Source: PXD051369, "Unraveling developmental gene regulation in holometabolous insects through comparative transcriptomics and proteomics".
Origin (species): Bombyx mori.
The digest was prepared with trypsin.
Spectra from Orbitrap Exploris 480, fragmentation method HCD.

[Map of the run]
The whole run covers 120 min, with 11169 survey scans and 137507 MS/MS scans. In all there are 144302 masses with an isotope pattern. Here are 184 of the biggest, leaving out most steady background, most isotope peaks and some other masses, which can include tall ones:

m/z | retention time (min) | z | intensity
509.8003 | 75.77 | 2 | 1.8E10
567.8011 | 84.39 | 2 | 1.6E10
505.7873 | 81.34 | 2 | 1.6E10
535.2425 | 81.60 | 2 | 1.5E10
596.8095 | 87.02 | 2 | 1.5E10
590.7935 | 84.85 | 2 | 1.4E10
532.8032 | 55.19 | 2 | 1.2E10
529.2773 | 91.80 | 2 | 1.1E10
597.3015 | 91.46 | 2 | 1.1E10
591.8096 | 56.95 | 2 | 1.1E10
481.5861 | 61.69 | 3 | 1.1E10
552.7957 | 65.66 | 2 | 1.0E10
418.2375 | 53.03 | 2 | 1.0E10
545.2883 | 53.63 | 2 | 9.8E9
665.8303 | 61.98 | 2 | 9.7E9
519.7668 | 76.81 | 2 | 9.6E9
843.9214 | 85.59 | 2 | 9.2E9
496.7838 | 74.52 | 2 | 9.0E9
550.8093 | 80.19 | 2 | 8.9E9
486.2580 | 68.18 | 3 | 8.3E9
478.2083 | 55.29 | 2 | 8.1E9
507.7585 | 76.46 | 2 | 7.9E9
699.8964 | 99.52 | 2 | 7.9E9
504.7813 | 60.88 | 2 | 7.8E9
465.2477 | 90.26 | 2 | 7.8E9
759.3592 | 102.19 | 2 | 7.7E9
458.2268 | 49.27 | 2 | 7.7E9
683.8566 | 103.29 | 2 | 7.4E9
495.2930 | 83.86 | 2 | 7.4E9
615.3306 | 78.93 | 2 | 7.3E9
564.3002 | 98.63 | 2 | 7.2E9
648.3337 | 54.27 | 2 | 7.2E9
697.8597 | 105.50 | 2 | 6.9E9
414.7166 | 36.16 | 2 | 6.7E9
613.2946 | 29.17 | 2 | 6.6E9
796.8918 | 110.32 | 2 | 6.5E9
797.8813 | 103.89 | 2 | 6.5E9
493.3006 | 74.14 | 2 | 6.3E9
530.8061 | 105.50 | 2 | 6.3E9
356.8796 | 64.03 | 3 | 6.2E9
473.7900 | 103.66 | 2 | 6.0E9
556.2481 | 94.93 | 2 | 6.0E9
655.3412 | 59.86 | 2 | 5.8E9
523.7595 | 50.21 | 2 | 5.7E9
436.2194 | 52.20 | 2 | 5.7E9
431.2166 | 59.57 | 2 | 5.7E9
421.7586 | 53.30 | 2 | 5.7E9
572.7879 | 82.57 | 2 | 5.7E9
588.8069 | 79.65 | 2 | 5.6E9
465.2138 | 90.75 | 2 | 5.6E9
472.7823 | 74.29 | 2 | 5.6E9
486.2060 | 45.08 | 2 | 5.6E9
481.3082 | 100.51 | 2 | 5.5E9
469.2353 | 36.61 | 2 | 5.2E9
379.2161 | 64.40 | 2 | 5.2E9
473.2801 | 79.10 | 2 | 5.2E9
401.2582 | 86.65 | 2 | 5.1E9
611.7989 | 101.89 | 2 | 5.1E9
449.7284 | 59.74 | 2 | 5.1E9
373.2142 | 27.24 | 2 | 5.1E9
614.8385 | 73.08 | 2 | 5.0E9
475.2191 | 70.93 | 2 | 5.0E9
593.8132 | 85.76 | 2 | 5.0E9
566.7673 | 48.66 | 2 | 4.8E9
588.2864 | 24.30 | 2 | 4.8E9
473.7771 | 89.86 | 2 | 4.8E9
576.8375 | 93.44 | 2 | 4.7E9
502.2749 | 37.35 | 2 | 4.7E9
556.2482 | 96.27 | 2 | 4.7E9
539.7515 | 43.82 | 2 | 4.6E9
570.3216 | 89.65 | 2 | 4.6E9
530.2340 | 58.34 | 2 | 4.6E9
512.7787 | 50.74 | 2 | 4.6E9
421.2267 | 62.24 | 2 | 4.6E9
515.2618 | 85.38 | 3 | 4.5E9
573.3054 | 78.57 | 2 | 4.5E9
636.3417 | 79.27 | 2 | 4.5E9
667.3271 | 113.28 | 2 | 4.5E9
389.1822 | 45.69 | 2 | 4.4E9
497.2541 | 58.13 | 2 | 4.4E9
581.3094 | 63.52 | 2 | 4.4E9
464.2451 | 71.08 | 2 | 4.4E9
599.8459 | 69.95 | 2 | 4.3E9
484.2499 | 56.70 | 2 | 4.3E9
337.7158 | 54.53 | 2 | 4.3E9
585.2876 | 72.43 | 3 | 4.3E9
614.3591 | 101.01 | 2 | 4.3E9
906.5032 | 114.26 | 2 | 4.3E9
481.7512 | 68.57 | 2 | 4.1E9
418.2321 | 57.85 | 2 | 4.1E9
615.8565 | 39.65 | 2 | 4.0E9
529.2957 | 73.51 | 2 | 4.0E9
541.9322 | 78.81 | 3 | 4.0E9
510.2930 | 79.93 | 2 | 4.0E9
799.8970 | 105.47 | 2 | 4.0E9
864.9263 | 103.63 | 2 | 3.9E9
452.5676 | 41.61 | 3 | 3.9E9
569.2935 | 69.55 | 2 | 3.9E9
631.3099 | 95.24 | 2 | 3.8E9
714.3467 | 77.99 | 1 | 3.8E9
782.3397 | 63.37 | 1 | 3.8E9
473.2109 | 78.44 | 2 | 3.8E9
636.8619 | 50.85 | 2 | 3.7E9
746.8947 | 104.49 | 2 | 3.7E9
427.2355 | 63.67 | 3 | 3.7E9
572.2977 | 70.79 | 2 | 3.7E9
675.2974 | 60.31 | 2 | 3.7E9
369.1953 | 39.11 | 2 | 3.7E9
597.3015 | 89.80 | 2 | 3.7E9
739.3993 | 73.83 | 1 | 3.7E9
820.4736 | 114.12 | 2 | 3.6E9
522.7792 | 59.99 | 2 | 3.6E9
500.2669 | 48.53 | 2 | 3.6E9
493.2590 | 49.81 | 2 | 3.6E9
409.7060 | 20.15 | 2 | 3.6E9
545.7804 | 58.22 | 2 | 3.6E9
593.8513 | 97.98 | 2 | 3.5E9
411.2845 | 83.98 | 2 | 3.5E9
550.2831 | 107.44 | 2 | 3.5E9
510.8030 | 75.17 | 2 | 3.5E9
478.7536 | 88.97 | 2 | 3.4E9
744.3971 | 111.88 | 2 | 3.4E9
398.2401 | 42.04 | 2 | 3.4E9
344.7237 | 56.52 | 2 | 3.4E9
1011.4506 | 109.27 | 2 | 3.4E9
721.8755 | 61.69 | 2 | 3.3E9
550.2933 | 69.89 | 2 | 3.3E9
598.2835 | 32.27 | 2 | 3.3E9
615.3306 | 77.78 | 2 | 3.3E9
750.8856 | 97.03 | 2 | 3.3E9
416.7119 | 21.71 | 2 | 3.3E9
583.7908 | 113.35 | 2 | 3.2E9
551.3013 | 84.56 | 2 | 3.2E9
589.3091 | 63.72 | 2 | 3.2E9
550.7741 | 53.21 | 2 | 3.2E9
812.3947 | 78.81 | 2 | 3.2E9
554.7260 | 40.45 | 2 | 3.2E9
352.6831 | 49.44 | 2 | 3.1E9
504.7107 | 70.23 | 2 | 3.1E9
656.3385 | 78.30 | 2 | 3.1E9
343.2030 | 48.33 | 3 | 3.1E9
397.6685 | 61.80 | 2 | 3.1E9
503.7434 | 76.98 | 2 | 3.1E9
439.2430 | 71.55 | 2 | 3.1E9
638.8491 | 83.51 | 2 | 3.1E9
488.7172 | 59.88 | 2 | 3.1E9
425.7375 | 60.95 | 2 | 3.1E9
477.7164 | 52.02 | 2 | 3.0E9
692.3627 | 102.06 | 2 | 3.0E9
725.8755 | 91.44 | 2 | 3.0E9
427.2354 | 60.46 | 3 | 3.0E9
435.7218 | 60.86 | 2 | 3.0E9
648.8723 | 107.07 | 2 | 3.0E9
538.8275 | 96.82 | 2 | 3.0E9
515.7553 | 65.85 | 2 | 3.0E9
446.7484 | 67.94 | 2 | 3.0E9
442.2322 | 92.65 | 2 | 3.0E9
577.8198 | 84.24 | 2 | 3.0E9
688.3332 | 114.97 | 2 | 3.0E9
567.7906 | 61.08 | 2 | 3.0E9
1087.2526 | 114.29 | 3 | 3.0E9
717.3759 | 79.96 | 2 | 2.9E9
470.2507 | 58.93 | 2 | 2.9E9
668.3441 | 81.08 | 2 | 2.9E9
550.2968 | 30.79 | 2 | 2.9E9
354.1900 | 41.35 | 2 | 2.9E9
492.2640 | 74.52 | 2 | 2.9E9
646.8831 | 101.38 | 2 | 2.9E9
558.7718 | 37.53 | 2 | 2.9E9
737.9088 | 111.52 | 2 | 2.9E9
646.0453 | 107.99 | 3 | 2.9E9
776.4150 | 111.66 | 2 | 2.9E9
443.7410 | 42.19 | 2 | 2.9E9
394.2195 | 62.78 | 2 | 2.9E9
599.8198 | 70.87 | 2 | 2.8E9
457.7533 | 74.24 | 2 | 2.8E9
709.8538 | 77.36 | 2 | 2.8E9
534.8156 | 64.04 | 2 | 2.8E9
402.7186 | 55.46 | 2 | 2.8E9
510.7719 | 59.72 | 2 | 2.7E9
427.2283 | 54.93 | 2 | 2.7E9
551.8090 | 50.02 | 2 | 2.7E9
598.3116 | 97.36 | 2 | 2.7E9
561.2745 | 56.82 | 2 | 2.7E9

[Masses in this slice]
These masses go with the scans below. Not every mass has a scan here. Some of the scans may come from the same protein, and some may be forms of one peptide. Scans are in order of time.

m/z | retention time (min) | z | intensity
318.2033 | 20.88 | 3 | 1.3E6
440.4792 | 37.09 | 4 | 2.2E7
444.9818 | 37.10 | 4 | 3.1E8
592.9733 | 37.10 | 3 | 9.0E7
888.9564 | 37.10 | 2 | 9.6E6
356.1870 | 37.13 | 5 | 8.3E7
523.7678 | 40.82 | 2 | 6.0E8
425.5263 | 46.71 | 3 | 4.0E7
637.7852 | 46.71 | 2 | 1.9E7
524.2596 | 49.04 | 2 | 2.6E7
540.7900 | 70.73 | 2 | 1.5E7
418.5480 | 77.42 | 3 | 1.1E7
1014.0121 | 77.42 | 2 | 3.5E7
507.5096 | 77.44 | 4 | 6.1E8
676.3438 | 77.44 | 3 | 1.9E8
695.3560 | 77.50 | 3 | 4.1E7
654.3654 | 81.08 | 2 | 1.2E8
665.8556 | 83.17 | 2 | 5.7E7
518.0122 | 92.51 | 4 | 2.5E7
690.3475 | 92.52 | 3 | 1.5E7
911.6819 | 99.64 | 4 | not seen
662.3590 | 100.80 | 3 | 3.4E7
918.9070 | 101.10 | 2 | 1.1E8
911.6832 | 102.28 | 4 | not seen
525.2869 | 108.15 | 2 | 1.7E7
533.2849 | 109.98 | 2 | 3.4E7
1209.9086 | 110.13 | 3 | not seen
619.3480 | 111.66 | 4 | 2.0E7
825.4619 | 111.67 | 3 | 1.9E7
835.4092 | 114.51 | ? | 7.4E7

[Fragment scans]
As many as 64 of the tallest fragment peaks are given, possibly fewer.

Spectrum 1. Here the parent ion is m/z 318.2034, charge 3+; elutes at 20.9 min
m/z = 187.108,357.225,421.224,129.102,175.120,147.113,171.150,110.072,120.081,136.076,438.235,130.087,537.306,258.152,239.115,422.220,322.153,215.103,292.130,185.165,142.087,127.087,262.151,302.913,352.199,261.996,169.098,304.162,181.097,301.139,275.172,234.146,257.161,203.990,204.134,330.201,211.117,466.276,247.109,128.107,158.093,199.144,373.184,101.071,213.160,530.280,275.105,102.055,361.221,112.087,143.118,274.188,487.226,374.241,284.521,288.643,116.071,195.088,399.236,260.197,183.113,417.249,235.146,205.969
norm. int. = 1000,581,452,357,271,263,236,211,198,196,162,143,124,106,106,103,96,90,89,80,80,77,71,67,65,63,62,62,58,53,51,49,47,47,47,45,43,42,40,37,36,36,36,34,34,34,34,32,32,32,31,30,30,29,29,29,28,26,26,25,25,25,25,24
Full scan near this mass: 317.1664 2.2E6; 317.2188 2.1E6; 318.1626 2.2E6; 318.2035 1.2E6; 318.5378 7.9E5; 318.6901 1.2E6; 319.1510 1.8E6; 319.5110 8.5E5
Leading candidate: THIVKNLK (highly likely)
Protein: Vitellogenin (VG, Q27309)
Annotated peaks:
  129.102 y1-H2O
  147.113 y1
  110.072 immonium H
  130.087 y1-NH3
  239.115 b2
  352.199 b3
  211.117 a2
  374.241 y3
  284.521 y7³⁺
  260.197 y2

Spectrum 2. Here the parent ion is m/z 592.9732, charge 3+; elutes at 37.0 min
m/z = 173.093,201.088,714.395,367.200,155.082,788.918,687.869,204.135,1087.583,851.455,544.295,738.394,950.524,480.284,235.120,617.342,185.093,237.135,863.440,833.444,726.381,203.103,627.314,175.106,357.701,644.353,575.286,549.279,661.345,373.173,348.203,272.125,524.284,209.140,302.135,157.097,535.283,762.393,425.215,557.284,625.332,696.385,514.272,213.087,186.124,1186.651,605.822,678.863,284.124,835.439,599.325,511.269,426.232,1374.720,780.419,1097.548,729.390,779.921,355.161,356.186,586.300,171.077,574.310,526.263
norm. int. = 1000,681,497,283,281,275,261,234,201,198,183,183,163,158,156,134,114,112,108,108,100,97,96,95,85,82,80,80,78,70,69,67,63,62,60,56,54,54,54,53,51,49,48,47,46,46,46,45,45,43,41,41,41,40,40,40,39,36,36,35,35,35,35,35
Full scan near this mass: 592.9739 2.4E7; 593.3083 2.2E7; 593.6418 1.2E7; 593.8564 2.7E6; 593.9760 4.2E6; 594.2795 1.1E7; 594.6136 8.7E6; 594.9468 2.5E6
Leading candidate: AETTSTVHVHPHLYGK (almost certain)
Protein: Vitellogenin (VG, Q27309)
Annotated peaks:
  173.093 a2
  201.088 b2
  714.395 y6
  367.200 y3
  788.918 y14²⁺
  687.869 y12²⁺
  204.135 y2
  1087.583 y9
  851.455 y7
  544.295 y9²⁺
  738.394 y13²⁺
  950.524 y8
  480.284 y4
  235.120 internal-HP
  617.342 y5
  185.093 internal-TT-H2O
  237.135 internal-VH
  203.103 internal-TT
  357.701 y6²⁺
  644.353 y11²⁺
  348.203 internal-PHL
  209.140 internal-VH-CO
  302.135 b3
  425.215 internal-STVH
  186.124 y2-H2O
  1186.651 y10
  678.863 y12-H2O²⁺
  284.124 b3-H2O
  511.269 internal-PHLY
  426.232 y7²⁺
  1374.720 y12
  729.390 y13-H2O²⁺

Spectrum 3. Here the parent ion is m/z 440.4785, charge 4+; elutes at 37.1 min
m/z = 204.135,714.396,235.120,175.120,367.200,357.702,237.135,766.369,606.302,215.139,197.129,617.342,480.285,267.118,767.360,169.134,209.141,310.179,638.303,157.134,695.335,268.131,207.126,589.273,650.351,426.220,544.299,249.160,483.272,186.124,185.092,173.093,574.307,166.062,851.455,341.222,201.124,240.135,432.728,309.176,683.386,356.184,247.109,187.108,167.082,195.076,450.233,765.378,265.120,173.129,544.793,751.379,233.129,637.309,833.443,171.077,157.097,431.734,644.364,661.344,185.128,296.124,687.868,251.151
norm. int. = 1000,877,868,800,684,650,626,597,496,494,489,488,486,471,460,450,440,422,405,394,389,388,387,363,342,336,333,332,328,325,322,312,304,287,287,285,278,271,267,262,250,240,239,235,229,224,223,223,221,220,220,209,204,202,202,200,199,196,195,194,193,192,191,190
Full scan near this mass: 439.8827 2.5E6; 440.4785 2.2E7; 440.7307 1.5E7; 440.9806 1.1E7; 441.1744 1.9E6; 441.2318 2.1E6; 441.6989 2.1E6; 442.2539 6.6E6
Leading candidate: AETT(-h2o)STVHVHPHLYGK (less likely); else AET(-h2o)TSTVHVHPHLYGK (less likely); else AE(-h2o)TTSTVHVHPHLYGK (less likely)
Protein: Vitellogenin (VG, Q27309)
Annotated peaks under the best match:
  204.135 y2
  714.396 y6
  367.200 y3
  357.702 y6²⁺
  617.342 y5
  480.285 y4
  544.299 y9²⁺
  186.124 y2-H2O
  173.093 a2
  851.455 y7
  309.176 y5²⁺
  187.108 y2-NH3
  687.868 y12²⁺

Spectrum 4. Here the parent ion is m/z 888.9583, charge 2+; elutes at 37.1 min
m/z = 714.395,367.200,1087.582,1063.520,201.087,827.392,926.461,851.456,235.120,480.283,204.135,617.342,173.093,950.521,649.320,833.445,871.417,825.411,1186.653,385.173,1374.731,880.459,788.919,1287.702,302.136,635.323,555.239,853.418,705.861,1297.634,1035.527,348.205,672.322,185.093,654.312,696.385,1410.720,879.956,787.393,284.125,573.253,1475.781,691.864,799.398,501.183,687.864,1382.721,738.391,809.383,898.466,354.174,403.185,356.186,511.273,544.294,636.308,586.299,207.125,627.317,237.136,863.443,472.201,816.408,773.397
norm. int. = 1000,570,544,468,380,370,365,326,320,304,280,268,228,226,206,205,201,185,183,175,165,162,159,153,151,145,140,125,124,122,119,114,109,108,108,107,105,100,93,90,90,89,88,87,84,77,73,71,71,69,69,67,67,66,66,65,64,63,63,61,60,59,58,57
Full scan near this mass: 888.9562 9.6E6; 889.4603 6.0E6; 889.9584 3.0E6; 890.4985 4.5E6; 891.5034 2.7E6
Same neutral mass as scan 2, at another charge and at about the same time. The peaks in common include scan 2's y8, y9, y9²⁺, y10, y12, y12²⁺, y13²⁺ and y14²⁺.
Leading candidate: AETTSTVHVHPHLYGK (almost certain)
Protein: Vitellogenin (VG, Q27309)
Annotated peaks:
  714.395 y6
  367.200 y3
  1087.582 y9
  1063.520 b10
  201.087 b2
  827.392 b8
  926.461 b9
  851.456 y7
  235.120 internal-HP
  480.283 y4
  204.135 y2
  617.342 y5
  173.093 a2
  950.521 y8
  649.320 b12²⁺
  1186.653 y10
  385.173 b4-H2O
  1374.731 y12
  880.459 precursor-H2O²⁺ 13C
  788.919 y14²⁺
  1287.702 y11
  302.136 b3
  705.861 b13²⁺
  1297.634 b12
  1035.527 a10
  348.205 internal-PHL
  672.322 b7-H2O
  1410.720 b13
  879.956 precursor-H2O²⁺
  787.393 b14²⁺
  284.125 b3-H2O
  573.253 b6-H2O
  1475.781 y13
  799.398 a8
  687.864 y12²⁺
  1382.721 a13
  738.391 y13²⁺
  809.383 b8-H2O
  898.466 a9
  403.185 b4
  544.294 y9²⁺
  207.125 internal-HP-CO
  237.136 internal-VH
  472.201 b5-H2O

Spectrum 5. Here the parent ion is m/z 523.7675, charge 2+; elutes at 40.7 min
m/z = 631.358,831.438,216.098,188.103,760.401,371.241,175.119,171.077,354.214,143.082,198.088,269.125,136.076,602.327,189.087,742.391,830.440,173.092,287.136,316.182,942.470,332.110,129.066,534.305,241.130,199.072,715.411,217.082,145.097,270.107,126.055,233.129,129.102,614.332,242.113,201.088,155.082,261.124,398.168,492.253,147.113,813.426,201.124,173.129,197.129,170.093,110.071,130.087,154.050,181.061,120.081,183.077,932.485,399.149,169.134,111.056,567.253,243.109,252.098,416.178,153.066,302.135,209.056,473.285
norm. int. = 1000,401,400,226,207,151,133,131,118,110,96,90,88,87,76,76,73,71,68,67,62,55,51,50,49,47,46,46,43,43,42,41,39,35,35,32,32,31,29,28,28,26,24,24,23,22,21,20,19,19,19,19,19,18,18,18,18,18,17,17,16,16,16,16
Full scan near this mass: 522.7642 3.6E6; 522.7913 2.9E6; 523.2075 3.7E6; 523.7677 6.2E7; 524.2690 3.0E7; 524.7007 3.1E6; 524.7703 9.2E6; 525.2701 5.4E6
Leading candidate: NTAEPYPVR (almost certain)
Protein: Vitellogenin (VG, Q27309)
Annotated peaks:
  631.358 y5
  831.438 y7
  216.098 b2
  188.103 a2
  760.401 y6
  371.241 y3
  175.119 y1
  354.214 y3-NH3
  198.088 b2-H2O
  269.125 b3-H2O
  136.076 immonium Y
  742.391 y6-H2O
  173.092 internal-TA
  287.136 b3
  316.182 y5²⁺
  534.305 y4
  199.072 b2-NH3
  145.097 internal-TA-CO
  270.107 b3-NH3
  233.129 internal-PY-CO
  614.332 y5-NH3
  201.088 internal-AE
  155.082 internal-TA-H2O
  261.124 internal-PY
  398.168 b4-H2O
  813.426 y7-H2O
  197.129 internal-PV
  183.077 internal-AE-H2O
  932.485 y8
  399.149 b4-NH3
  169.134 internal-PV-CO
  416.178 b4
  302.135 internal-TAE

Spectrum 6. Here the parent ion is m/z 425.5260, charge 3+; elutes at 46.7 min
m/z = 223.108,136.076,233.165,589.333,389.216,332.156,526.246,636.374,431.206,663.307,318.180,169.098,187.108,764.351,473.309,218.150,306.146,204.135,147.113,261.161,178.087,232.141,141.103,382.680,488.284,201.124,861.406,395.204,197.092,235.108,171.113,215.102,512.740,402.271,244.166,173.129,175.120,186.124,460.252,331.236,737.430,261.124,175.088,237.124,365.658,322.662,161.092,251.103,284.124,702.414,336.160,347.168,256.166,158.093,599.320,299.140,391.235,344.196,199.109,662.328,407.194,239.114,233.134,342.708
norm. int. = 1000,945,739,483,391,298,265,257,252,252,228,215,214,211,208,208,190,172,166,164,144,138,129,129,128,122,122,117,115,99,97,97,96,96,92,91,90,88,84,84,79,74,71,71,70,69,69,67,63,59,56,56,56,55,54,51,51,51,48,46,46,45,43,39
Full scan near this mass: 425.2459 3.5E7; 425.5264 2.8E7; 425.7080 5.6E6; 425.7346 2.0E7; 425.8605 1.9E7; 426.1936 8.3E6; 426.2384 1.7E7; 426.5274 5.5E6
Leading candidate: SYYPTHMYGR (almost certain)
Protein: Vitellogenin (VG, Q27309)
Annotated peaks:
  223.108 a2
  136.076 immonium Y
  332.156 y5²⁺
  526.246 y4
  431.206 y7²⁺
  663.307 y5
  764.351 y6
  232.141 y2
  382.680 y6²⁺
  861.406 y7
  395.204 y3
  512.740 y8²⁺
  175.120 y1
  251.103 b2
  158.093 y1-NH3

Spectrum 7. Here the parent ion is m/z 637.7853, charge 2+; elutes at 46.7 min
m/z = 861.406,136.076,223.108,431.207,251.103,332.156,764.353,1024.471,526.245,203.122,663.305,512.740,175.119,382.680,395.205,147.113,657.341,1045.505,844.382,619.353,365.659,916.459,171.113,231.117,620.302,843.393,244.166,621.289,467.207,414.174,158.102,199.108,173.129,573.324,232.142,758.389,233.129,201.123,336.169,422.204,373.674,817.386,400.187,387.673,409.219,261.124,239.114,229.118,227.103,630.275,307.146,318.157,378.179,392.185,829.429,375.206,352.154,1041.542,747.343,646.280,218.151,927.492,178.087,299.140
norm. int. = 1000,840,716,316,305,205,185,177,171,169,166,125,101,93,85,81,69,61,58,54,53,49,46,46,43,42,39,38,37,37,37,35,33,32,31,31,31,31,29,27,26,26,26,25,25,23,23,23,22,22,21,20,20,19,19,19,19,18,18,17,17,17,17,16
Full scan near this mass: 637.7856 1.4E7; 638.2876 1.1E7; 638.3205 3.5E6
The same neutral mass as scan 6, in a different charge state and at about the same time. The peaks in common include that scan's y4, y5, y5²⁺, y6, y6²⁺, y7, y7²⁺ and y8²⁺.
Leading candidate: SYYPTHMYGR (almost certain)
Protein: Vitellogenin (VG, Q27309)
Annotated peaks:
  861.406 y7
  136.076 immonium Y
  223.108 a2
  431.207 y7²⁺
  251.103 b2
  332.156 y5²⁺
  764.353 y6
  1024.471 y8
  526.245 y4
  663.305 y5
  512.740 y8²⁺
  175.119 y1
  382.680 y6²⁺
  395.205 y3
  844.382 y7-NH3
  171.113 internal-PT-CO
  843.393 y7-H2O
  467.207 internal-PTHM
  199.108 internal-PT
  232.142 y2
  233.129 internal-YP-CO
  336.169 internal-PTH
  422.204 y7-H2O²⁺
  373.674 y6-H2O²⁺
  261.124 internal-YP
  239.114 internal-TH
  630.275 internal-PTHMY
  318.157 internal-PTH-H2O
  378.179 y3-NH3
  646.280 y5-NH3

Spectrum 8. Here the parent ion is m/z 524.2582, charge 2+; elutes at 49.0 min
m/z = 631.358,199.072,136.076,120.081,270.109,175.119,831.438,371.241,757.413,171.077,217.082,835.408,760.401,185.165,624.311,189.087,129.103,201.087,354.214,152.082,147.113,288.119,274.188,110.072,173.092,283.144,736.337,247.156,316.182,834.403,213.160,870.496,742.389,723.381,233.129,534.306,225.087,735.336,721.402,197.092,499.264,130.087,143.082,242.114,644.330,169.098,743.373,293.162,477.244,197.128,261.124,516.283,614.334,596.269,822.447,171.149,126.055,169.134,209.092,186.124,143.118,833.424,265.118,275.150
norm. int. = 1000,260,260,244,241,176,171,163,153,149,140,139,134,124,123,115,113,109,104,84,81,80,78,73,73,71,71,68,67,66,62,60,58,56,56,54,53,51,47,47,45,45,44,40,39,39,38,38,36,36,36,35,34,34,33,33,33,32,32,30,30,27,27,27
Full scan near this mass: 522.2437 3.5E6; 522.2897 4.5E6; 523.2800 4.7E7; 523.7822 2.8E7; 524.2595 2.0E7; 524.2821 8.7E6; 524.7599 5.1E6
Relative to scan 5, this peptide measures about 0.98 Da heavier. Recurring here: scan 5's y1, y3, y4, y5, y5²⁺, y6 and y7. Moved by the same mass: scan 5's b2 to 217.082, b3 to 288.119.
Leading candidate: N(deam)TAEPYPVR (almost certain)
Protein: Vitellogenin (VG, Q27309)
Annotated peaks:
  631.358 y5
  199.072 b2-H2O
  136.076 immonium Y
  270.109 b3-H2O
  175.119 y1
  831.438 y7
  371.241 y3
  217.082 b2
  760.401 y6
  189.087 a2
  201.087 internal-AE
  354.214 y3-NH3
  288.119 b3
  274.188 y2
  173.092 internal-TA
  316.182 y5²⁺
  742.389 y6-H2O
  233.129 internal-PY-CO
  534.306 y4
  743.373 y6-NH3
  197.128 internal-PV
  261.124 internal-PY
  614.334 y5-NH3
  169.134 internal-PV-CO

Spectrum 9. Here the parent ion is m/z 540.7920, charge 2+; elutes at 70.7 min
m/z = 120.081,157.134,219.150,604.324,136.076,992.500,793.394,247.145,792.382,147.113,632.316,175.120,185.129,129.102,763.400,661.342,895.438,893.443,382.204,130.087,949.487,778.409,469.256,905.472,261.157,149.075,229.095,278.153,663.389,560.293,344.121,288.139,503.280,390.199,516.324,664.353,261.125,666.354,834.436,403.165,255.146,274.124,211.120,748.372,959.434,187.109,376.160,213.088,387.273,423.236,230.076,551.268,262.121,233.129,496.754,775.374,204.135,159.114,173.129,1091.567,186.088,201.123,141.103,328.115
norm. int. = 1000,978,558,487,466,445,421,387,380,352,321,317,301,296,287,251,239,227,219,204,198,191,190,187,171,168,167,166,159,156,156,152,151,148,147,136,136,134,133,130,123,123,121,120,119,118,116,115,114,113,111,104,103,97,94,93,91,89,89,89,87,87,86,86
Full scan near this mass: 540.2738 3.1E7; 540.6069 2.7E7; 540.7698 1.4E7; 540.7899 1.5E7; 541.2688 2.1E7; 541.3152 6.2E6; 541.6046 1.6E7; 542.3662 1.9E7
Leading candidate: VFAPYLE(cam)GK (more likely than not); else VFAPYLEGK(cam) (less likely)
Protein: Vitellogenin (VG, Q27309), if the peptide is right
Annotated peaks under the best match:
  120.081 immonium F
  219.150 a2
  136.076 immonium Y
  247.145 b2
  147.113 y1
  129.102 y1-H2O
  763.400 y6
  382.204 y6²⁺
  130.087 y1-NH3
  560.293 b5-H2O
  503.280 y4
  390.199 y3
  834.436 y7
  187.109 y2-NH3
  204.135 y2

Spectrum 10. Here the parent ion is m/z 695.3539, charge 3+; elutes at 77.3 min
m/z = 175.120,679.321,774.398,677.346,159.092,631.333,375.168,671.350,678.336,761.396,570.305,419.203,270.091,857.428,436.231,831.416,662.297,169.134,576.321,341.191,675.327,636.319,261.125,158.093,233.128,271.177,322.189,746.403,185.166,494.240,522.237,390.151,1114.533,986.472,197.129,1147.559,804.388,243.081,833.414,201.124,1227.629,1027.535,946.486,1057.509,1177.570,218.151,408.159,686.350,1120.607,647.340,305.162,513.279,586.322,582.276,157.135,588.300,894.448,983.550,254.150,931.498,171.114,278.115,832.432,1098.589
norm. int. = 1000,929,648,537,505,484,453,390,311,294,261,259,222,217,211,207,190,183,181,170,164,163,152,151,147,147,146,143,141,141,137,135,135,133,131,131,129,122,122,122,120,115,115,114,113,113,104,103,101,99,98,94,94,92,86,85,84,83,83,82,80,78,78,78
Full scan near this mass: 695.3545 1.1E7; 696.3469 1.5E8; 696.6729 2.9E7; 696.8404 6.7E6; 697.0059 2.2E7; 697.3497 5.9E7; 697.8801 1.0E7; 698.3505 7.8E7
Leading candidate: VAYHFGVPVGAEWTGTAH(cam)K (about even); else VAYHFGVPVGAEWTGTAHK(cam) (less likely)
Protein: Vitellogenin (VG, Q27309), if the peptide is right
Annotated peaks under the best match:
  774.398 b7
  159.092 immonium W
  671.350 y6
  570.305 y5
  857.428 y7
  436.231 b8²⁺
  341.191 y2
  675.327 b6
  746.403 a7
  1114.533 y10
  986.472 y8
  1227.629 b12
  1027.535 b10
  1057.509 y9
  513.279 y4
  254.150 internal-GVP
  171.114 b2
  1098.589 b11

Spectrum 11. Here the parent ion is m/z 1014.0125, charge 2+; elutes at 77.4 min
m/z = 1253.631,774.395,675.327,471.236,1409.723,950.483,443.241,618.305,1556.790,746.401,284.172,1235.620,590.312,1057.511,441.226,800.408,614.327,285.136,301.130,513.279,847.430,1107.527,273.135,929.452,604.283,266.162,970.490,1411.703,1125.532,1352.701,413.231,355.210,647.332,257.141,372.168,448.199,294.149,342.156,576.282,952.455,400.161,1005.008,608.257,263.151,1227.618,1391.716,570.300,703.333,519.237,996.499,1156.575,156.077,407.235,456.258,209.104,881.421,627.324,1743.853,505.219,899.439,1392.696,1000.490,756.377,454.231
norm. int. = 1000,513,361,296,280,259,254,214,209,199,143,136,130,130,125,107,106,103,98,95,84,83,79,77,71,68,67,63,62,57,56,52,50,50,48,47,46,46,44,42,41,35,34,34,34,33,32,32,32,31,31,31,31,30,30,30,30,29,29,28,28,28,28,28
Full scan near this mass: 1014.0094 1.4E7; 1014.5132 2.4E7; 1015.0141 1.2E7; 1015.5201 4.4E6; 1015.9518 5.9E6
Leading candidate: VAYHFGVPVGAEWTGTAHK (almost certain)
Protein: Vitellogenin (VG, Q27309)
Annotated peaks:
  1253.631 y12
  774.395 b7
  675.327 b6
  471.236 b4
  1409.723 y14
  443.241 a4
  618.305 b5
  1556.790 y15
  746.401 a7
  284.172 y2
  1235.620 y12-H2O
  590.312 a5
  1057.511 y10
  441.226 internal-HFGV
  800.408 y7
  614.327 y6
  285.136 internal-HF
  301.130 internal-YH
  513.279 y5
  847.430 y16²⁺
  273.135 internal-YH-CO
  929.452 y8
  266.162 y2-H2O
  1352.701 y13
  355.210 y3
  647.332 a6
  257.141 internal-HF-CO
  372.168 internal-AYH
  448.199 internal-YHF
  342.156 internal-HFG
  1005.008 precursor-H2O²⁺
  1227.618 b12
  1391.716 y14-H2O
  519.237 internal-AYHF
  1156.575 y11
  456.258 y4
  209.104 internal-AH
  627.324 y12²⁺
  1743.853 b17
  505.219 internal-YHFG
  1392.696 y14-NH3
  1000.490 y9
  454.231 internal-PVGAE

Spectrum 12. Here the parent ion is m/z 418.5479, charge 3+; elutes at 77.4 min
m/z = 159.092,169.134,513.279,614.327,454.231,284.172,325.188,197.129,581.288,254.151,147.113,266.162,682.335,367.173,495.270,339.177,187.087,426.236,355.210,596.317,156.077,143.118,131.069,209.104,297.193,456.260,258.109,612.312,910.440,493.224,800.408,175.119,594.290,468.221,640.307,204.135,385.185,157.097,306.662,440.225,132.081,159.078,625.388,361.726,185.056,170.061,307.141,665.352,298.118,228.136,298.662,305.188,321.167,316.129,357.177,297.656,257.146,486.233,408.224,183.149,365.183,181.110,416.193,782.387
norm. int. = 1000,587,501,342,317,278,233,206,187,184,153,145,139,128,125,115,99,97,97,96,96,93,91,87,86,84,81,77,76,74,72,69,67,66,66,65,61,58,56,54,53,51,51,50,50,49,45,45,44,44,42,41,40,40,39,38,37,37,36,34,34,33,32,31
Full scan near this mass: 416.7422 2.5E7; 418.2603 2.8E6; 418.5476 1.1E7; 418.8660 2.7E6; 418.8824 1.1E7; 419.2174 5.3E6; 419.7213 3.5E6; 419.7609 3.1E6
Compared with scan 11, the neutral mass is about 773.39 Da lighter. The two peak together, so the shorter may have broken off the longer in the ion source. The peaks in common include scan 11's y2, y3, y4, y5, y6 and y7. Moved by the same mass: scan 11's b12 to 454.231 (b5 here).
Leading candidate: PVGAEWTGTAHK (almost certain)
Protein: Vitellogenin (VG, Q27309)
Annotated peaks:
  159.092 immonium W
  169.134 a2
  513.279 y5
  614.327 y6
  454.231 b5
  284.172 y2
  325.188 b4
  197.129 b2
  254.151 b3
  147.113 y1
  266.162 y2-H2O
  367.173 internal-GTAH
  495.270 y5-H2O
  426.236 a5
  355.210 y3
  596.317 y6-H2O
  209.104 internal-AH
  297.193 a4
  456.260 y4
  258.109 internal-GAE
  612.312 a6
  800.408 y7
  640.307 b6
  157.097 internal-VG
  159.078 internal-TG
  298.118 internal-EW-H2O
  228.136 internal-VGA
  298.662 y6-H2O²⁺
  316.129 internal-EW
  357.177 internal-VGAE
  257.146 y5²⁺
  181.110 internal-AH-CO

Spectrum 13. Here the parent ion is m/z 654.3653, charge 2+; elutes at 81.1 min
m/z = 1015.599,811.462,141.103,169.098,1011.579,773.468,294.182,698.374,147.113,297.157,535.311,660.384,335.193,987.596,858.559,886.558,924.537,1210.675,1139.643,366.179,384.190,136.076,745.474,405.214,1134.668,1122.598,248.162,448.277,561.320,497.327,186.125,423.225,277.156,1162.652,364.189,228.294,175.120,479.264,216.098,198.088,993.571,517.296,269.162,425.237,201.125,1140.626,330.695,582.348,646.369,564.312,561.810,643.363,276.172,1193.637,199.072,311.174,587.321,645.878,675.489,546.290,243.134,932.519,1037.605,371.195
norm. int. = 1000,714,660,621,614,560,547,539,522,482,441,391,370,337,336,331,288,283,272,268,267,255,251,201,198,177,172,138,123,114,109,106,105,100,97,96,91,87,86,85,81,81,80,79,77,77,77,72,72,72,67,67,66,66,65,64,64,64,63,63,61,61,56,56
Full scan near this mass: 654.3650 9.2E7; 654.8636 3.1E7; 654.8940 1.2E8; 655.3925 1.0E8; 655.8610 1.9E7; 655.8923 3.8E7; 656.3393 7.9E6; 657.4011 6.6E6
Leading candidate: PAQSILYSLSTK (almost certain)
Protein: Vitellogenin (VG, Q27309)
Annotated peaks:
  811.462 y7
  141.103 a2
  169.098 b2
  1011.579 y9
  698.374 y6
  147.113 y1
  297.157 b3
  535.311 y5
  335.193 y3
  924.537 y8
  1210.675 y11
  1139.643 y10
  366.179 b4-H2O
  384.190 b4
  136.076 immonium Y
  1122.598 y10-NH3
  248.162 y2
  448.277 y4
  561.320 y10-H2O²⁺
  277.156 internal-LY
  364.189 internal-LYS
  479.264 b5-H2O
  216.098 internal-QS
  198.088 internal-QS-H2O
  993.571 y9-H2O
  517.296 y5-H2O
  269.162 a3
  201.125 internal-SI
  561.810 y10-NH3²⁺
  1193.637 y11-NH3

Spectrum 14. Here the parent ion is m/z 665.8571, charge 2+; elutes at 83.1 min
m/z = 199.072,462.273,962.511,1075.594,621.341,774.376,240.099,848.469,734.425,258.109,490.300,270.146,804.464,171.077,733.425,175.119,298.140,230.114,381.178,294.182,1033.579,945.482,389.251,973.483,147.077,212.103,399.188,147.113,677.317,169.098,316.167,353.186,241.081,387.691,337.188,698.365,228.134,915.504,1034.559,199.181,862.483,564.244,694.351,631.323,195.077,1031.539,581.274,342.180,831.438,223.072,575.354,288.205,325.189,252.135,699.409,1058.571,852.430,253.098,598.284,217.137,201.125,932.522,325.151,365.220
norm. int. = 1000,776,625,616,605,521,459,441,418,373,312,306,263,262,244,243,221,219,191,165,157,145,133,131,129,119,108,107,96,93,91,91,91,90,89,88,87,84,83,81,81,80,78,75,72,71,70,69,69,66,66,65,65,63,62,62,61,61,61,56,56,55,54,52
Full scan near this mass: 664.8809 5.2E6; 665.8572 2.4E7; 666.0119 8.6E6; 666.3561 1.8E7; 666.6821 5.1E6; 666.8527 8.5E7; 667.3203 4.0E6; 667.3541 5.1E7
Leading candidate: (+26)-DGVTQAGTLPAFK (highly likely)
Protein: Vitellogenin (VG, Q27309)
Annotated peaks:
  199.072 b2
  462.273 y4
  270.146 a3
  804.464 y8
  171.077 a2
  733.425 y7
  298.140 b3
  230.114 internal-AGT
  381.178 b4-H2O
  294.182 y2
  1033.579 y10
  212.103 internal-AGT-H2O
  399.188 b4
  147.113 y1
  316.167 internal-PAF
  915.504 y9-NH3
  575.354 y5
  598.284 b6
  932.522 y9
  365.220 y3

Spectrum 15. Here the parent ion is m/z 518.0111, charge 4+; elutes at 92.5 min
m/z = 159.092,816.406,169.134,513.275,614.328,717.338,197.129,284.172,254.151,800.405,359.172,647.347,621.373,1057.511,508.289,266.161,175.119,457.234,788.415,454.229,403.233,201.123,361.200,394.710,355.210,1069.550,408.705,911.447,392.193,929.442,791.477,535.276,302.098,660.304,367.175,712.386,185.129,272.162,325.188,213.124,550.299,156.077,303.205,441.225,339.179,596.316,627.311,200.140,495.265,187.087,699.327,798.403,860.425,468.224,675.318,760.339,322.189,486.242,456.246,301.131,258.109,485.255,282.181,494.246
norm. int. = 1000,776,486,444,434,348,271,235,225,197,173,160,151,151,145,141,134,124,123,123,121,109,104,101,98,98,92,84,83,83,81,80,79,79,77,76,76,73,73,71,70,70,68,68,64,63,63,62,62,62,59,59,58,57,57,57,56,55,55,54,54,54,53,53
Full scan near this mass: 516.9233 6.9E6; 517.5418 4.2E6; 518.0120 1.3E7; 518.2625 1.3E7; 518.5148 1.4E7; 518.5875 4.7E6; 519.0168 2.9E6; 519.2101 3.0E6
Relative to scan 11, the neutral mass is about 42.00 Da heavier. Shared peaks include that scan's y2, y3, y5, y6, y7, y8, y10 and y12²⁺. Moved by the same mass: scan 11's b6 to 717.338, b7 to 816.406.
Leading candidate: (ac)-VAYHFGVPVGAEWTGTAHK (more likely than not)
Protein: Vitellogenin (VG, Q27309), if the peptide is right
Annotated peaks:
  159.092 immonium W
  816.406 b7
  169.134 internal-VP-CO
  513.275 y5
  614.328 y6
  717.338 b6
  197.129 internal-VP
  284.172 y2
  254.151 internal-GVP
  800.405 y7
  359.172 b6²⁺
  1057.511 y10
  266.161 y2-H2O
  457.234 b8²⁺
  788.415 a7
  454.229 internal-PVGAE
  355.210 y3
  1069.550 b10
  408.705 b7²⁺
  911.447 y8-H2O
  392.193 y7-NH3²⁺
  929.442 y8
  535.276 b10²⁺
  367.175 internal-GTAH
  185.129 a2
  325.188 internal-PVGA
  213.124 b2
  441.225 internal-HFGV
  596.316 y6-H2O
  627.311 y12²⁺
  495.265 y5-H2O
  699.327 b6-H2O
  798.403 b7-H2O
  301.131 internal-YH
  258.109 internal-GAE

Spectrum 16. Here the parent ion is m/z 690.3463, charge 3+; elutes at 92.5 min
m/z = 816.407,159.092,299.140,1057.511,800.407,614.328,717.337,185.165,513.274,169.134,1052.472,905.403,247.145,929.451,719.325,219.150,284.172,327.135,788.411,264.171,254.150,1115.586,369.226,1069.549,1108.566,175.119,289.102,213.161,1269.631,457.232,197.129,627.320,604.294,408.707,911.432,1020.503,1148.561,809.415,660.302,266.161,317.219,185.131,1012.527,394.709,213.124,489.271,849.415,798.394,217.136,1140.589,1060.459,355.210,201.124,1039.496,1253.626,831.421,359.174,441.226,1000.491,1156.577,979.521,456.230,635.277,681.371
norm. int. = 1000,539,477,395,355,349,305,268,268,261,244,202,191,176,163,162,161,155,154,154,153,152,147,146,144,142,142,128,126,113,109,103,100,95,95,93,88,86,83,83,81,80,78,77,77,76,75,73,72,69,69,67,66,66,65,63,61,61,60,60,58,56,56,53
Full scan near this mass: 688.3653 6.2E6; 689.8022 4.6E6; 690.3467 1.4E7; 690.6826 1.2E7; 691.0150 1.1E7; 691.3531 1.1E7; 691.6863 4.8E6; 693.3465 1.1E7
Compared with scan 11, this peptide measures about 42.01 Da heavier. The peaks in common include scan 11's y6, y7, y8, y9, y10, y11, y12 and y12²⁺. Shifted by that mass: scan 11's b6 to 717.337, b7 to 816.407, b12 to 1269.631.
Leading candidate: (ac)-VAYHFGVPVGAEWTGTAHK (highly likely)
Protein: Vitellogenin (VG, Q27309)
Annotated peaks:
  816.407 b7
  159.092 immonium W
  1057.511 y10
  800.407 y7
  614.328 y6
  717.337 b6
  513.274 y5
  169.134 internal-VP-CO
  929.451 y8
  284.172 y2
  788.411 a7
  254.150 internal-GVP
  1069.549 b10
  1269.631 b12
  457.232 b8²⁺
  197.129 internal-VP
  627.320 y12²⁺
  408.707 b7²⁺
  911.432 y8-H2O
  266.161 y2-H2O
  185.131 a2
  1012.527 b9
  213.124 b2
  798.394 b7-H2O
  1140.589 b11
  355.210 y3
  1039.496 y10-H2O
  1253.626 y12
  359.174 b6²⁺
  441.226 internal-HFGV
  1000.491 y9
  1156.577 y11

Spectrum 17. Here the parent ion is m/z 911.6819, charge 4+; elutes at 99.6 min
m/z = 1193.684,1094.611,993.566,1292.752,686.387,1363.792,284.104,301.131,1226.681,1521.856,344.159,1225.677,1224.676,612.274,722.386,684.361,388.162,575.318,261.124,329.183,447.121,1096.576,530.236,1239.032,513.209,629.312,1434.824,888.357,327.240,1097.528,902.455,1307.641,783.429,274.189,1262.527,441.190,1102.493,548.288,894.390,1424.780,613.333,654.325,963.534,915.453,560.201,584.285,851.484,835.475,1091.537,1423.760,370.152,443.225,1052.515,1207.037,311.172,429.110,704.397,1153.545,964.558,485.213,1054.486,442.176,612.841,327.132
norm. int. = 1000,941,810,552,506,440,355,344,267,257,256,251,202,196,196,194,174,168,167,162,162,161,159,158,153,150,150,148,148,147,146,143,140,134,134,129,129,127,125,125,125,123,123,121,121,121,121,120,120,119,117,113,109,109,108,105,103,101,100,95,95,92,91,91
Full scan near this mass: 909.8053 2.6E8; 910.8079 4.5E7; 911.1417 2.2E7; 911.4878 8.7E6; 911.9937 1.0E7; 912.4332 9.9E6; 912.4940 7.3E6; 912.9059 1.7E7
Leading candidate: VAAIQSIFISHPTGEMMQAM(ox)AEMTHNDPSVEVR (less likely); else VAAIQSIFISHPTGEMMQAMAEM(ox)THNDPSVEVR (less likely); else VAAIQSIFISHPTGEMM(ox)QAMAEMTHNDPSVEVR (less likely); else VAAIQSIFISHPTGEM(ox)MQAMAEMTHNDPSVEVR (less likely)
Protein: Vitellogenin (VG, Q27309), if the peptide is right
Annotated peaks under the best match:
  686.387 y6
  575.318 b11-H2O²⁺
  1239.032 y22²⁺
  274.189 y2
  915.453 y8
  1052.515 y9
  1207.037 y22-CH4SO²⁺
  1153.545 y10
  1054.486 y28³⁺
Probable second peptide in the scan: WNSAAVVTPIVTSTTFK [z=2] - b2 301.131, b3 388.162, b5 530.236, y6 684.361, y7 783.429, y9 993.566, y10 1094.611, y11 1193.684, y12 1292.752, y13 1363.792, y14 1434.824, y15 1521.856

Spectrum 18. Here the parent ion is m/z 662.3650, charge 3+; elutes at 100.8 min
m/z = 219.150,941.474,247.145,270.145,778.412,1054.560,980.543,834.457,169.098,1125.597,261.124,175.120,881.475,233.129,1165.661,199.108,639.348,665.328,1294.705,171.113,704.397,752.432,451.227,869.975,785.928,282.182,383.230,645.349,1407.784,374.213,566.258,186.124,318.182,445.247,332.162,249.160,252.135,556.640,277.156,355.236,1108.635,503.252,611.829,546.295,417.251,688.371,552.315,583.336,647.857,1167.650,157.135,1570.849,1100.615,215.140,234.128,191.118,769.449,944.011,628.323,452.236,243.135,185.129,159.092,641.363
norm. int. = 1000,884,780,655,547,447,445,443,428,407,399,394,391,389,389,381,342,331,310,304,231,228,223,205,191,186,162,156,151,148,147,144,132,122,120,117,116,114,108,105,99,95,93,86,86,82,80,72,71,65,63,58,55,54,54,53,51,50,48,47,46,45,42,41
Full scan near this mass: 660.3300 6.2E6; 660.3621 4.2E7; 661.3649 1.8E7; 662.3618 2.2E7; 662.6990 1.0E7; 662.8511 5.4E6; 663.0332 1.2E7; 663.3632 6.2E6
Leading candidate: VFAPYLEGKVEISTYLR (almost certain)
Protein: Vitellogenin (VG, Q27309)
Annotated peaks:
  219.150 a2
  247.145 b2
  980.543 y8
  834.457 y14²⁺
  169.098 internal-AP
  261.124 internal-PY
  175.120 y1
  881.475 y7
  233.129 internal-PY-CO
  1165.661 y10
  639.348 y5
  1294.705 y11
  704.397 y12²⁺
  752.432 y6
  869.975 y15²⁺
  785.928 y13²⁺
  1407.784 y12
  186.124 internal-GK
  318.182 b3
  445.247 internal-APYL
  332.162 internal-APY
  249.160 internal-YL-CO
  556.640 y14³⁺
  277.156 internal-YL
  1108.635 y9
  503.252 internal-PYLE
  688.371 internal-PYLEGK
  552.315 y4
  583.336 y10²⁺
  647.857 y11²⁺
  1570.849 y13
  215.140 internal-LE-CO
  243.135 internal-LE
Probable second peptide in the scan: TPALYLVDFER [z=2] - b2 199.108, b3 270.145, b4 383.230, b5 546.295, y4 566.258, y5 665.328, y6 778.412, y7 941.474, y8 1054.560, y9 1125.597

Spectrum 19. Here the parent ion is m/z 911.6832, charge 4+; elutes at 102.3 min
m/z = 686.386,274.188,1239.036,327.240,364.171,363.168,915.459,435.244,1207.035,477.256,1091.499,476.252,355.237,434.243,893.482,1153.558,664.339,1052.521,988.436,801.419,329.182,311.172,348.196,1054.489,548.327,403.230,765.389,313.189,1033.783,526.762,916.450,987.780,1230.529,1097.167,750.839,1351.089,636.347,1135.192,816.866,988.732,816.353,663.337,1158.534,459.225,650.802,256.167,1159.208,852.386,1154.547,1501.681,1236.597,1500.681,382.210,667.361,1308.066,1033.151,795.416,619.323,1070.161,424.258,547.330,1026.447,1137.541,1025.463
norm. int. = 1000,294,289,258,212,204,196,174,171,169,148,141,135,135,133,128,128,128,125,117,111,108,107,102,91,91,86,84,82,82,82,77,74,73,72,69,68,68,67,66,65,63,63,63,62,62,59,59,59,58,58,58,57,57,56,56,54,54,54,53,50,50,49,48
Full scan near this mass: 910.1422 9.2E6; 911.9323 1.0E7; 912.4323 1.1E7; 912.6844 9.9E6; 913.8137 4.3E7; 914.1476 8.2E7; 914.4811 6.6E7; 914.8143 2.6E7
Leading candidate: VAAIQSIFISHPTGEMMQAMAEM(ox)THNDPSVEVR (almost certain)
Protein: Vitellogenin (VG, Q27309)
Annotated peaks:
  686.386 y6
  274.188 y2
  1239.036 y22²⁺
  327.240 a4
  915.459 y8
  1207.035 y22-CH4SO²⁺
  476.252 internal-QSIF
  355.237 b4
  1153.558 y10
  1052.521 y9
  801.419 y7
  329.182 internal-IQS
  311.172 internal-IQS-H2O
  348.196 internal-SIF
  1054.489 y28³⁺
  403.230 y3
  313.189 internal-AIQ
  526.762 y9²⁺
  987.780 y26³⁺
  1230.529 y22-NH3²⁺
  1097.167 y29³⁺
  750.839 y13²⁺
  1351.089 y24²⁺
  816.353 y14²⁺
  1158.534 y31³⁺
  650.802 y11²⁺
  256.167 internal-AAI
  1501.681 y13 13C
  1236.597 y11-CH4SO
  1500.681 y13
  1025.463 y27³⁺

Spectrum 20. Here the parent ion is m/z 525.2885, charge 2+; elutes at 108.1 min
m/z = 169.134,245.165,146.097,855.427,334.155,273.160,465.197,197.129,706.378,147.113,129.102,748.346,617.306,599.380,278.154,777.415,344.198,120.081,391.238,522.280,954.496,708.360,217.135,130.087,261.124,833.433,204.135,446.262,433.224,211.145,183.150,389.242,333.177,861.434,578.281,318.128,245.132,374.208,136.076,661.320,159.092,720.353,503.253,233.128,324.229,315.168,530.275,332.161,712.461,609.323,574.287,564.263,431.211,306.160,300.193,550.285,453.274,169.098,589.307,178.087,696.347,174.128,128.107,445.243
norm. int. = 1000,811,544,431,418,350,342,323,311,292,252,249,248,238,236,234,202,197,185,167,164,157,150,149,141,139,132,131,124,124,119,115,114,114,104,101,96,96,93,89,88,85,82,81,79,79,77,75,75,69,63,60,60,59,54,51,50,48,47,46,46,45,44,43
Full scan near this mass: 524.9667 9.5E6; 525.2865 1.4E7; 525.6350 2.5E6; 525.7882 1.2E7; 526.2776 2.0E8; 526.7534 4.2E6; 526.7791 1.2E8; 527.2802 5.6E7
Leading candidate: (+26)-VFAPYLEGK (highly likely)
Protein: Vitellogenin (VG, Q27309)
Annotated peaks:
  245.165 a2
  273.160 b2
  706.378 y6
  147.113 y1
  129.102 y1-H2O
  777.415 y7
  344.198 b3
  120.081 immonium F
  130.087 y1-NH3
  204.135 y2
  446.262 y4
  333.177 y3
  374.208 internal-PYL
  136.076 immonium Y
  503.253 internal-PYLE
  315.168 y3-H2O
  332.161 internal-APY
  609.323 y5
  445.243 internal-APYL

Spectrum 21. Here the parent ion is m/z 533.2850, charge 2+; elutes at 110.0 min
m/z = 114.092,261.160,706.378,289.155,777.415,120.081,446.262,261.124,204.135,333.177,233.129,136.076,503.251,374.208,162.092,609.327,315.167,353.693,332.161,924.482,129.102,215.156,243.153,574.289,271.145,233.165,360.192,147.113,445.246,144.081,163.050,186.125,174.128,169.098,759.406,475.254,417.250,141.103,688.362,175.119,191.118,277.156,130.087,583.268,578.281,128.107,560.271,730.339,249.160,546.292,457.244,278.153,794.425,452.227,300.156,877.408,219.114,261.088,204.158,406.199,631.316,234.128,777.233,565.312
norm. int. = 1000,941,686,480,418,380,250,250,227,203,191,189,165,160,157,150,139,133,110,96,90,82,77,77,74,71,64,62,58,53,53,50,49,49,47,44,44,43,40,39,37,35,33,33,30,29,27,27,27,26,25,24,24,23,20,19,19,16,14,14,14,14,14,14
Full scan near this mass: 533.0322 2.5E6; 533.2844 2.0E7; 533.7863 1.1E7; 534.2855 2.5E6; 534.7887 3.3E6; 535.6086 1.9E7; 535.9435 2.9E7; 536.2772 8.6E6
Against scan 20, the neutral mass is about 15.99 Da heavier. Shared peaks include that scan's y1, y2, y3, y4, y5, y6 and y7. Moved by the same mass: that scan's b2 to 289.155, b3 to 360.192.
Leading candidate: (ac)-VFAPYLEGK (highly likely)
Protein: Vitellogenin (VG, Q27309)
Annotated peaks:
  114.092 a1
  261.160 a2
  706.378 y6
  289.155 b2
  777.415 y7
  120.081 immonium F
  446.262 y4
  261.124 internal-PY
  204.135 y2
  333.177 y3
  233.129 internal-PY-CO
  136.076 immonium Y
  503.251 internal-PYLE
  374.208 internal-PYL
  609.327 y5
  315.167 y3-H2O
  353.693 y6²⁺
  332.161 internal-APY
  924.482 y8
  129.102 y1-H2O
  271.145 b2-H2O
  360.192 b3
  147.113 y1
  445.246 internal-APYL
  186.125 y2-H2O
  169.098 internal-AP
  759.406 y7-H2O
  141.103 internal-AP-CO
  688.362 y6-H2O
  191.118 internal-FA-CO
  277.156 internal-YL
  130.087 y1-NH3
  560.271 internal-PYLEG
  249.160 internal-YL-CO
  457.244 b4
  300.156 internal-LEG
  219.114 internal-FA
  406.199 internal-YLE

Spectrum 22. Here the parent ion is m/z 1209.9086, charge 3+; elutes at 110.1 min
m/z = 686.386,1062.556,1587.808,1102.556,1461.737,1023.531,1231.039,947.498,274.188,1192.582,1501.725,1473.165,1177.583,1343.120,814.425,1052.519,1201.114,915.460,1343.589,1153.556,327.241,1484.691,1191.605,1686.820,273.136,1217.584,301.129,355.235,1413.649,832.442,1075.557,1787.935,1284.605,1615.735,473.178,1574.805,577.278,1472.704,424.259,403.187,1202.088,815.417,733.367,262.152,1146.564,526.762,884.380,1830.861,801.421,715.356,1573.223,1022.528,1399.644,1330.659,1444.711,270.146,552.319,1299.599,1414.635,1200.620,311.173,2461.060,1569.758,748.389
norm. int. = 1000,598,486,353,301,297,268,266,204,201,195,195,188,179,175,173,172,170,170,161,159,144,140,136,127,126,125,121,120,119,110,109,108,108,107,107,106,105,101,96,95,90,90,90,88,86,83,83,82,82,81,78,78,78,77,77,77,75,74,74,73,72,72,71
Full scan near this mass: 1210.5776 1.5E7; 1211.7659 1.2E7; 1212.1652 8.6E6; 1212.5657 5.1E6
Compared with scan 19, the neutral mass is about 16.00 Da lighter. Recurring here: scan 19's b4, y2, y6, y7, y8, y9, y9²⁺ and y10. Moved by the same mass, divided by the ion's charge: that scan's y13 to 1484.691, y22²⁺ to 1231.039.
Leading candidate: VAAIQSIFISHPTGEMMQAMAEMTHNDPSVEVR (highly likely)
Protein: Vitellogenin (VG, Q27309)
Annotated peaks:
  686.386 y6
  1231.039 y22²⁺
  274.188 y2
  1473.165 y26²⁺
  1052.519 y9
  915.460 y8
  1153.556 y10
  327.241 a4
  1484.691 y13
  355.235 b4
  1413.649 y12
  1284.605 y11
  1615.735 y14
  577.278 y10²⁺
  526.762 y9²⁺
  801.421 y7
  1573.223 y28²⁺
  1399.644 y25²⁺
  552.319 b6-H2O
  2461.060 y22

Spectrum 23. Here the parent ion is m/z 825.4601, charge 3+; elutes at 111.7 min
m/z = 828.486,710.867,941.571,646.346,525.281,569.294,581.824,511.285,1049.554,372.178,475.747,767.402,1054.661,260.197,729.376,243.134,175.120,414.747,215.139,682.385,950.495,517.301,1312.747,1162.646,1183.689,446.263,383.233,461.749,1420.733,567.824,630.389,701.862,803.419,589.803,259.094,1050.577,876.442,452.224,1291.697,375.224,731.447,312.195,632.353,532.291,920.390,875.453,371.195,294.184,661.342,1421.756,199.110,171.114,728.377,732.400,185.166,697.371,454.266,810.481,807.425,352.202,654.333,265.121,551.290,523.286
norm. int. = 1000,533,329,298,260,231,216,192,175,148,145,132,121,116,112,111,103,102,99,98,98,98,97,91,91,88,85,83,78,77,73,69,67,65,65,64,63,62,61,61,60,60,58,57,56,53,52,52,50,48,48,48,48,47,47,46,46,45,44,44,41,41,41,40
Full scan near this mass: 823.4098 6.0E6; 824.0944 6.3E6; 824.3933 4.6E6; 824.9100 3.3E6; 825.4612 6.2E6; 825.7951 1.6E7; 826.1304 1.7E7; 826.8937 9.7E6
Leading candidate: LTHKHDAFVLEEILPTLAADLK (almost certain)
Protein: Vitellogenin (VG, Q27309)
Annotated peaks:
  828.486 y8
  710.867 b12²⁺
  941.571 y9
  646.346 b11²⁺
  525.281 b9²⁺
  569.294 internal-PTLAAD
  581.824 b10²⁺
  1049.554 b9
  372.178 internal-LEE
  475.747 b8²⁺
  767.402 b13²⁺
  1054.661 y10
  260.197 y2
  243.134 internal-LE
  414.747 y8²⁺
  215.139 b2
  950.495 b8
  517.301 y5
  1312.747 y12
  1162.646 b10
  1183.689 y11
  446.263 y4
  383.233 internal-PTLA
  1420.733 b12
  630.389 y6
  701.862 b12-H2O²⁺
  803.419 b7
  259.094 internal-EE
  1050.577 b19²⁺
  452.224 internal-KHDA
  1291.697 b11
  375.224 y3
  312.195 internal-LPT
  371.195 internal-LAAD
  294.184 internal-LPT-H2O
  199.110 internal-PT
  171.114 internal-PT-CO
  454.266 internal-PTLAA
  810.481 y8-H2O
  352.202 b3

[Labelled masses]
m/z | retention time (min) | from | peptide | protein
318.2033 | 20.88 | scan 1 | THIVKNLK | VG
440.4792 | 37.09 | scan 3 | AETT(-h2o)STVHVHPHLYGK (site uncertain) | VG
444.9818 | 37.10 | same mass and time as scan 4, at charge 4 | AETTSTVHVHPHLYGK | VG
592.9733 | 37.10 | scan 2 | AETTSTVHVHPHLYGK | VG
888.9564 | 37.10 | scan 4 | AETTSTVHVHPHLYGK | VG
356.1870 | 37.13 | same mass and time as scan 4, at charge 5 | AETTSTVHVHPHLYGK | VG
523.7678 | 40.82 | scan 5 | NTAEPYPVR | VG
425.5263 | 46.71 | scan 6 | SYYPTHMYGR | VG
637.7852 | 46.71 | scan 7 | SYYPTHMYGR | VG
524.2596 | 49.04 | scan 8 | N(deam)TAEPYPVR | VG
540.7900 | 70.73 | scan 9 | VFAPYLE(cam)GK (uncertain) | VG, if the peptide is right
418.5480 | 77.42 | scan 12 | PVGAEWTGTAHK | VG
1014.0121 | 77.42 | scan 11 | VAYHFGVPVGAEWTGTAHK | VG
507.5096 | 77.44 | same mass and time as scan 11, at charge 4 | VAYHFGVPVGAEWTGTAHK | VG
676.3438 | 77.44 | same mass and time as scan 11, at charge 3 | VAYHFGVPVGAEWTGTAHK | VG
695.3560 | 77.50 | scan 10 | VAYHFGVPVGAEWTGTAH(cam)K (uncertain) | VG, if the peptide is right
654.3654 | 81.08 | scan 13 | PAQSILYSLSTK | VG
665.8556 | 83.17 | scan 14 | (+26)-DGVTQAGTLPAFK | VG
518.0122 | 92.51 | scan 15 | (ac)-VAYHFGVPVGAEWTGTAHK (uncertain) | VG, if the peptide is right
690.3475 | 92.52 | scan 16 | (ac)-VAYHFGVPVGAEWTGTAHK | VG
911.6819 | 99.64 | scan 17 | VAAIQSIFISHPTGEMMQAM(ox)AEMTHNDPSVEVR (only a guess) | VG, if the peptide is right
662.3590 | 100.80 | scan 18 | VFAPYLEGKVEISTYLR | VG
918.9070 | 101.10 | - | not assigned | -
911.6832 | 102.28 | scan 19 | VAAIQSIFISHPTGEMMQAMAEM(ox)THNDPSVEVR | VG
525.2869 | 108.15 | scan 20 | (+26)-VFAPYLEGK | VG
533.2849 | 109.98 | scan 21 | (ac)-VFAPYLEGK | VG
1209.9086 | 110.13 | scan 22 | VAAIQSIFISHPTGEMMQAMAEMTHNDPSVEVR | VG
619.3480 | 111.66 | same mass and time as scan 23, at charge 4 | LTHKHDAFVLEEILPTLAADLK | VG
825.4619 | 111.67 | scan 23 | LTHKHDAFVLEEILPTLAADLK | VG
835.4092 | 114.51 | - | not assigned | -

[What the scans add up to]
- Scans 1, 2, 3, 4, 5, 6, 7, 8, 11, 12, 13, 14, 16, 18, 19, 20, 21, 22 and 23: 12 peptides of Vitellogenin (VG, Q27309). These scans cover residues 226-244, 270-285, 317-328, 503-515, 592-623, 652-676 and 696-737 of its 1782 residues. Scans 9, 10, 15 and 17 may belong here too.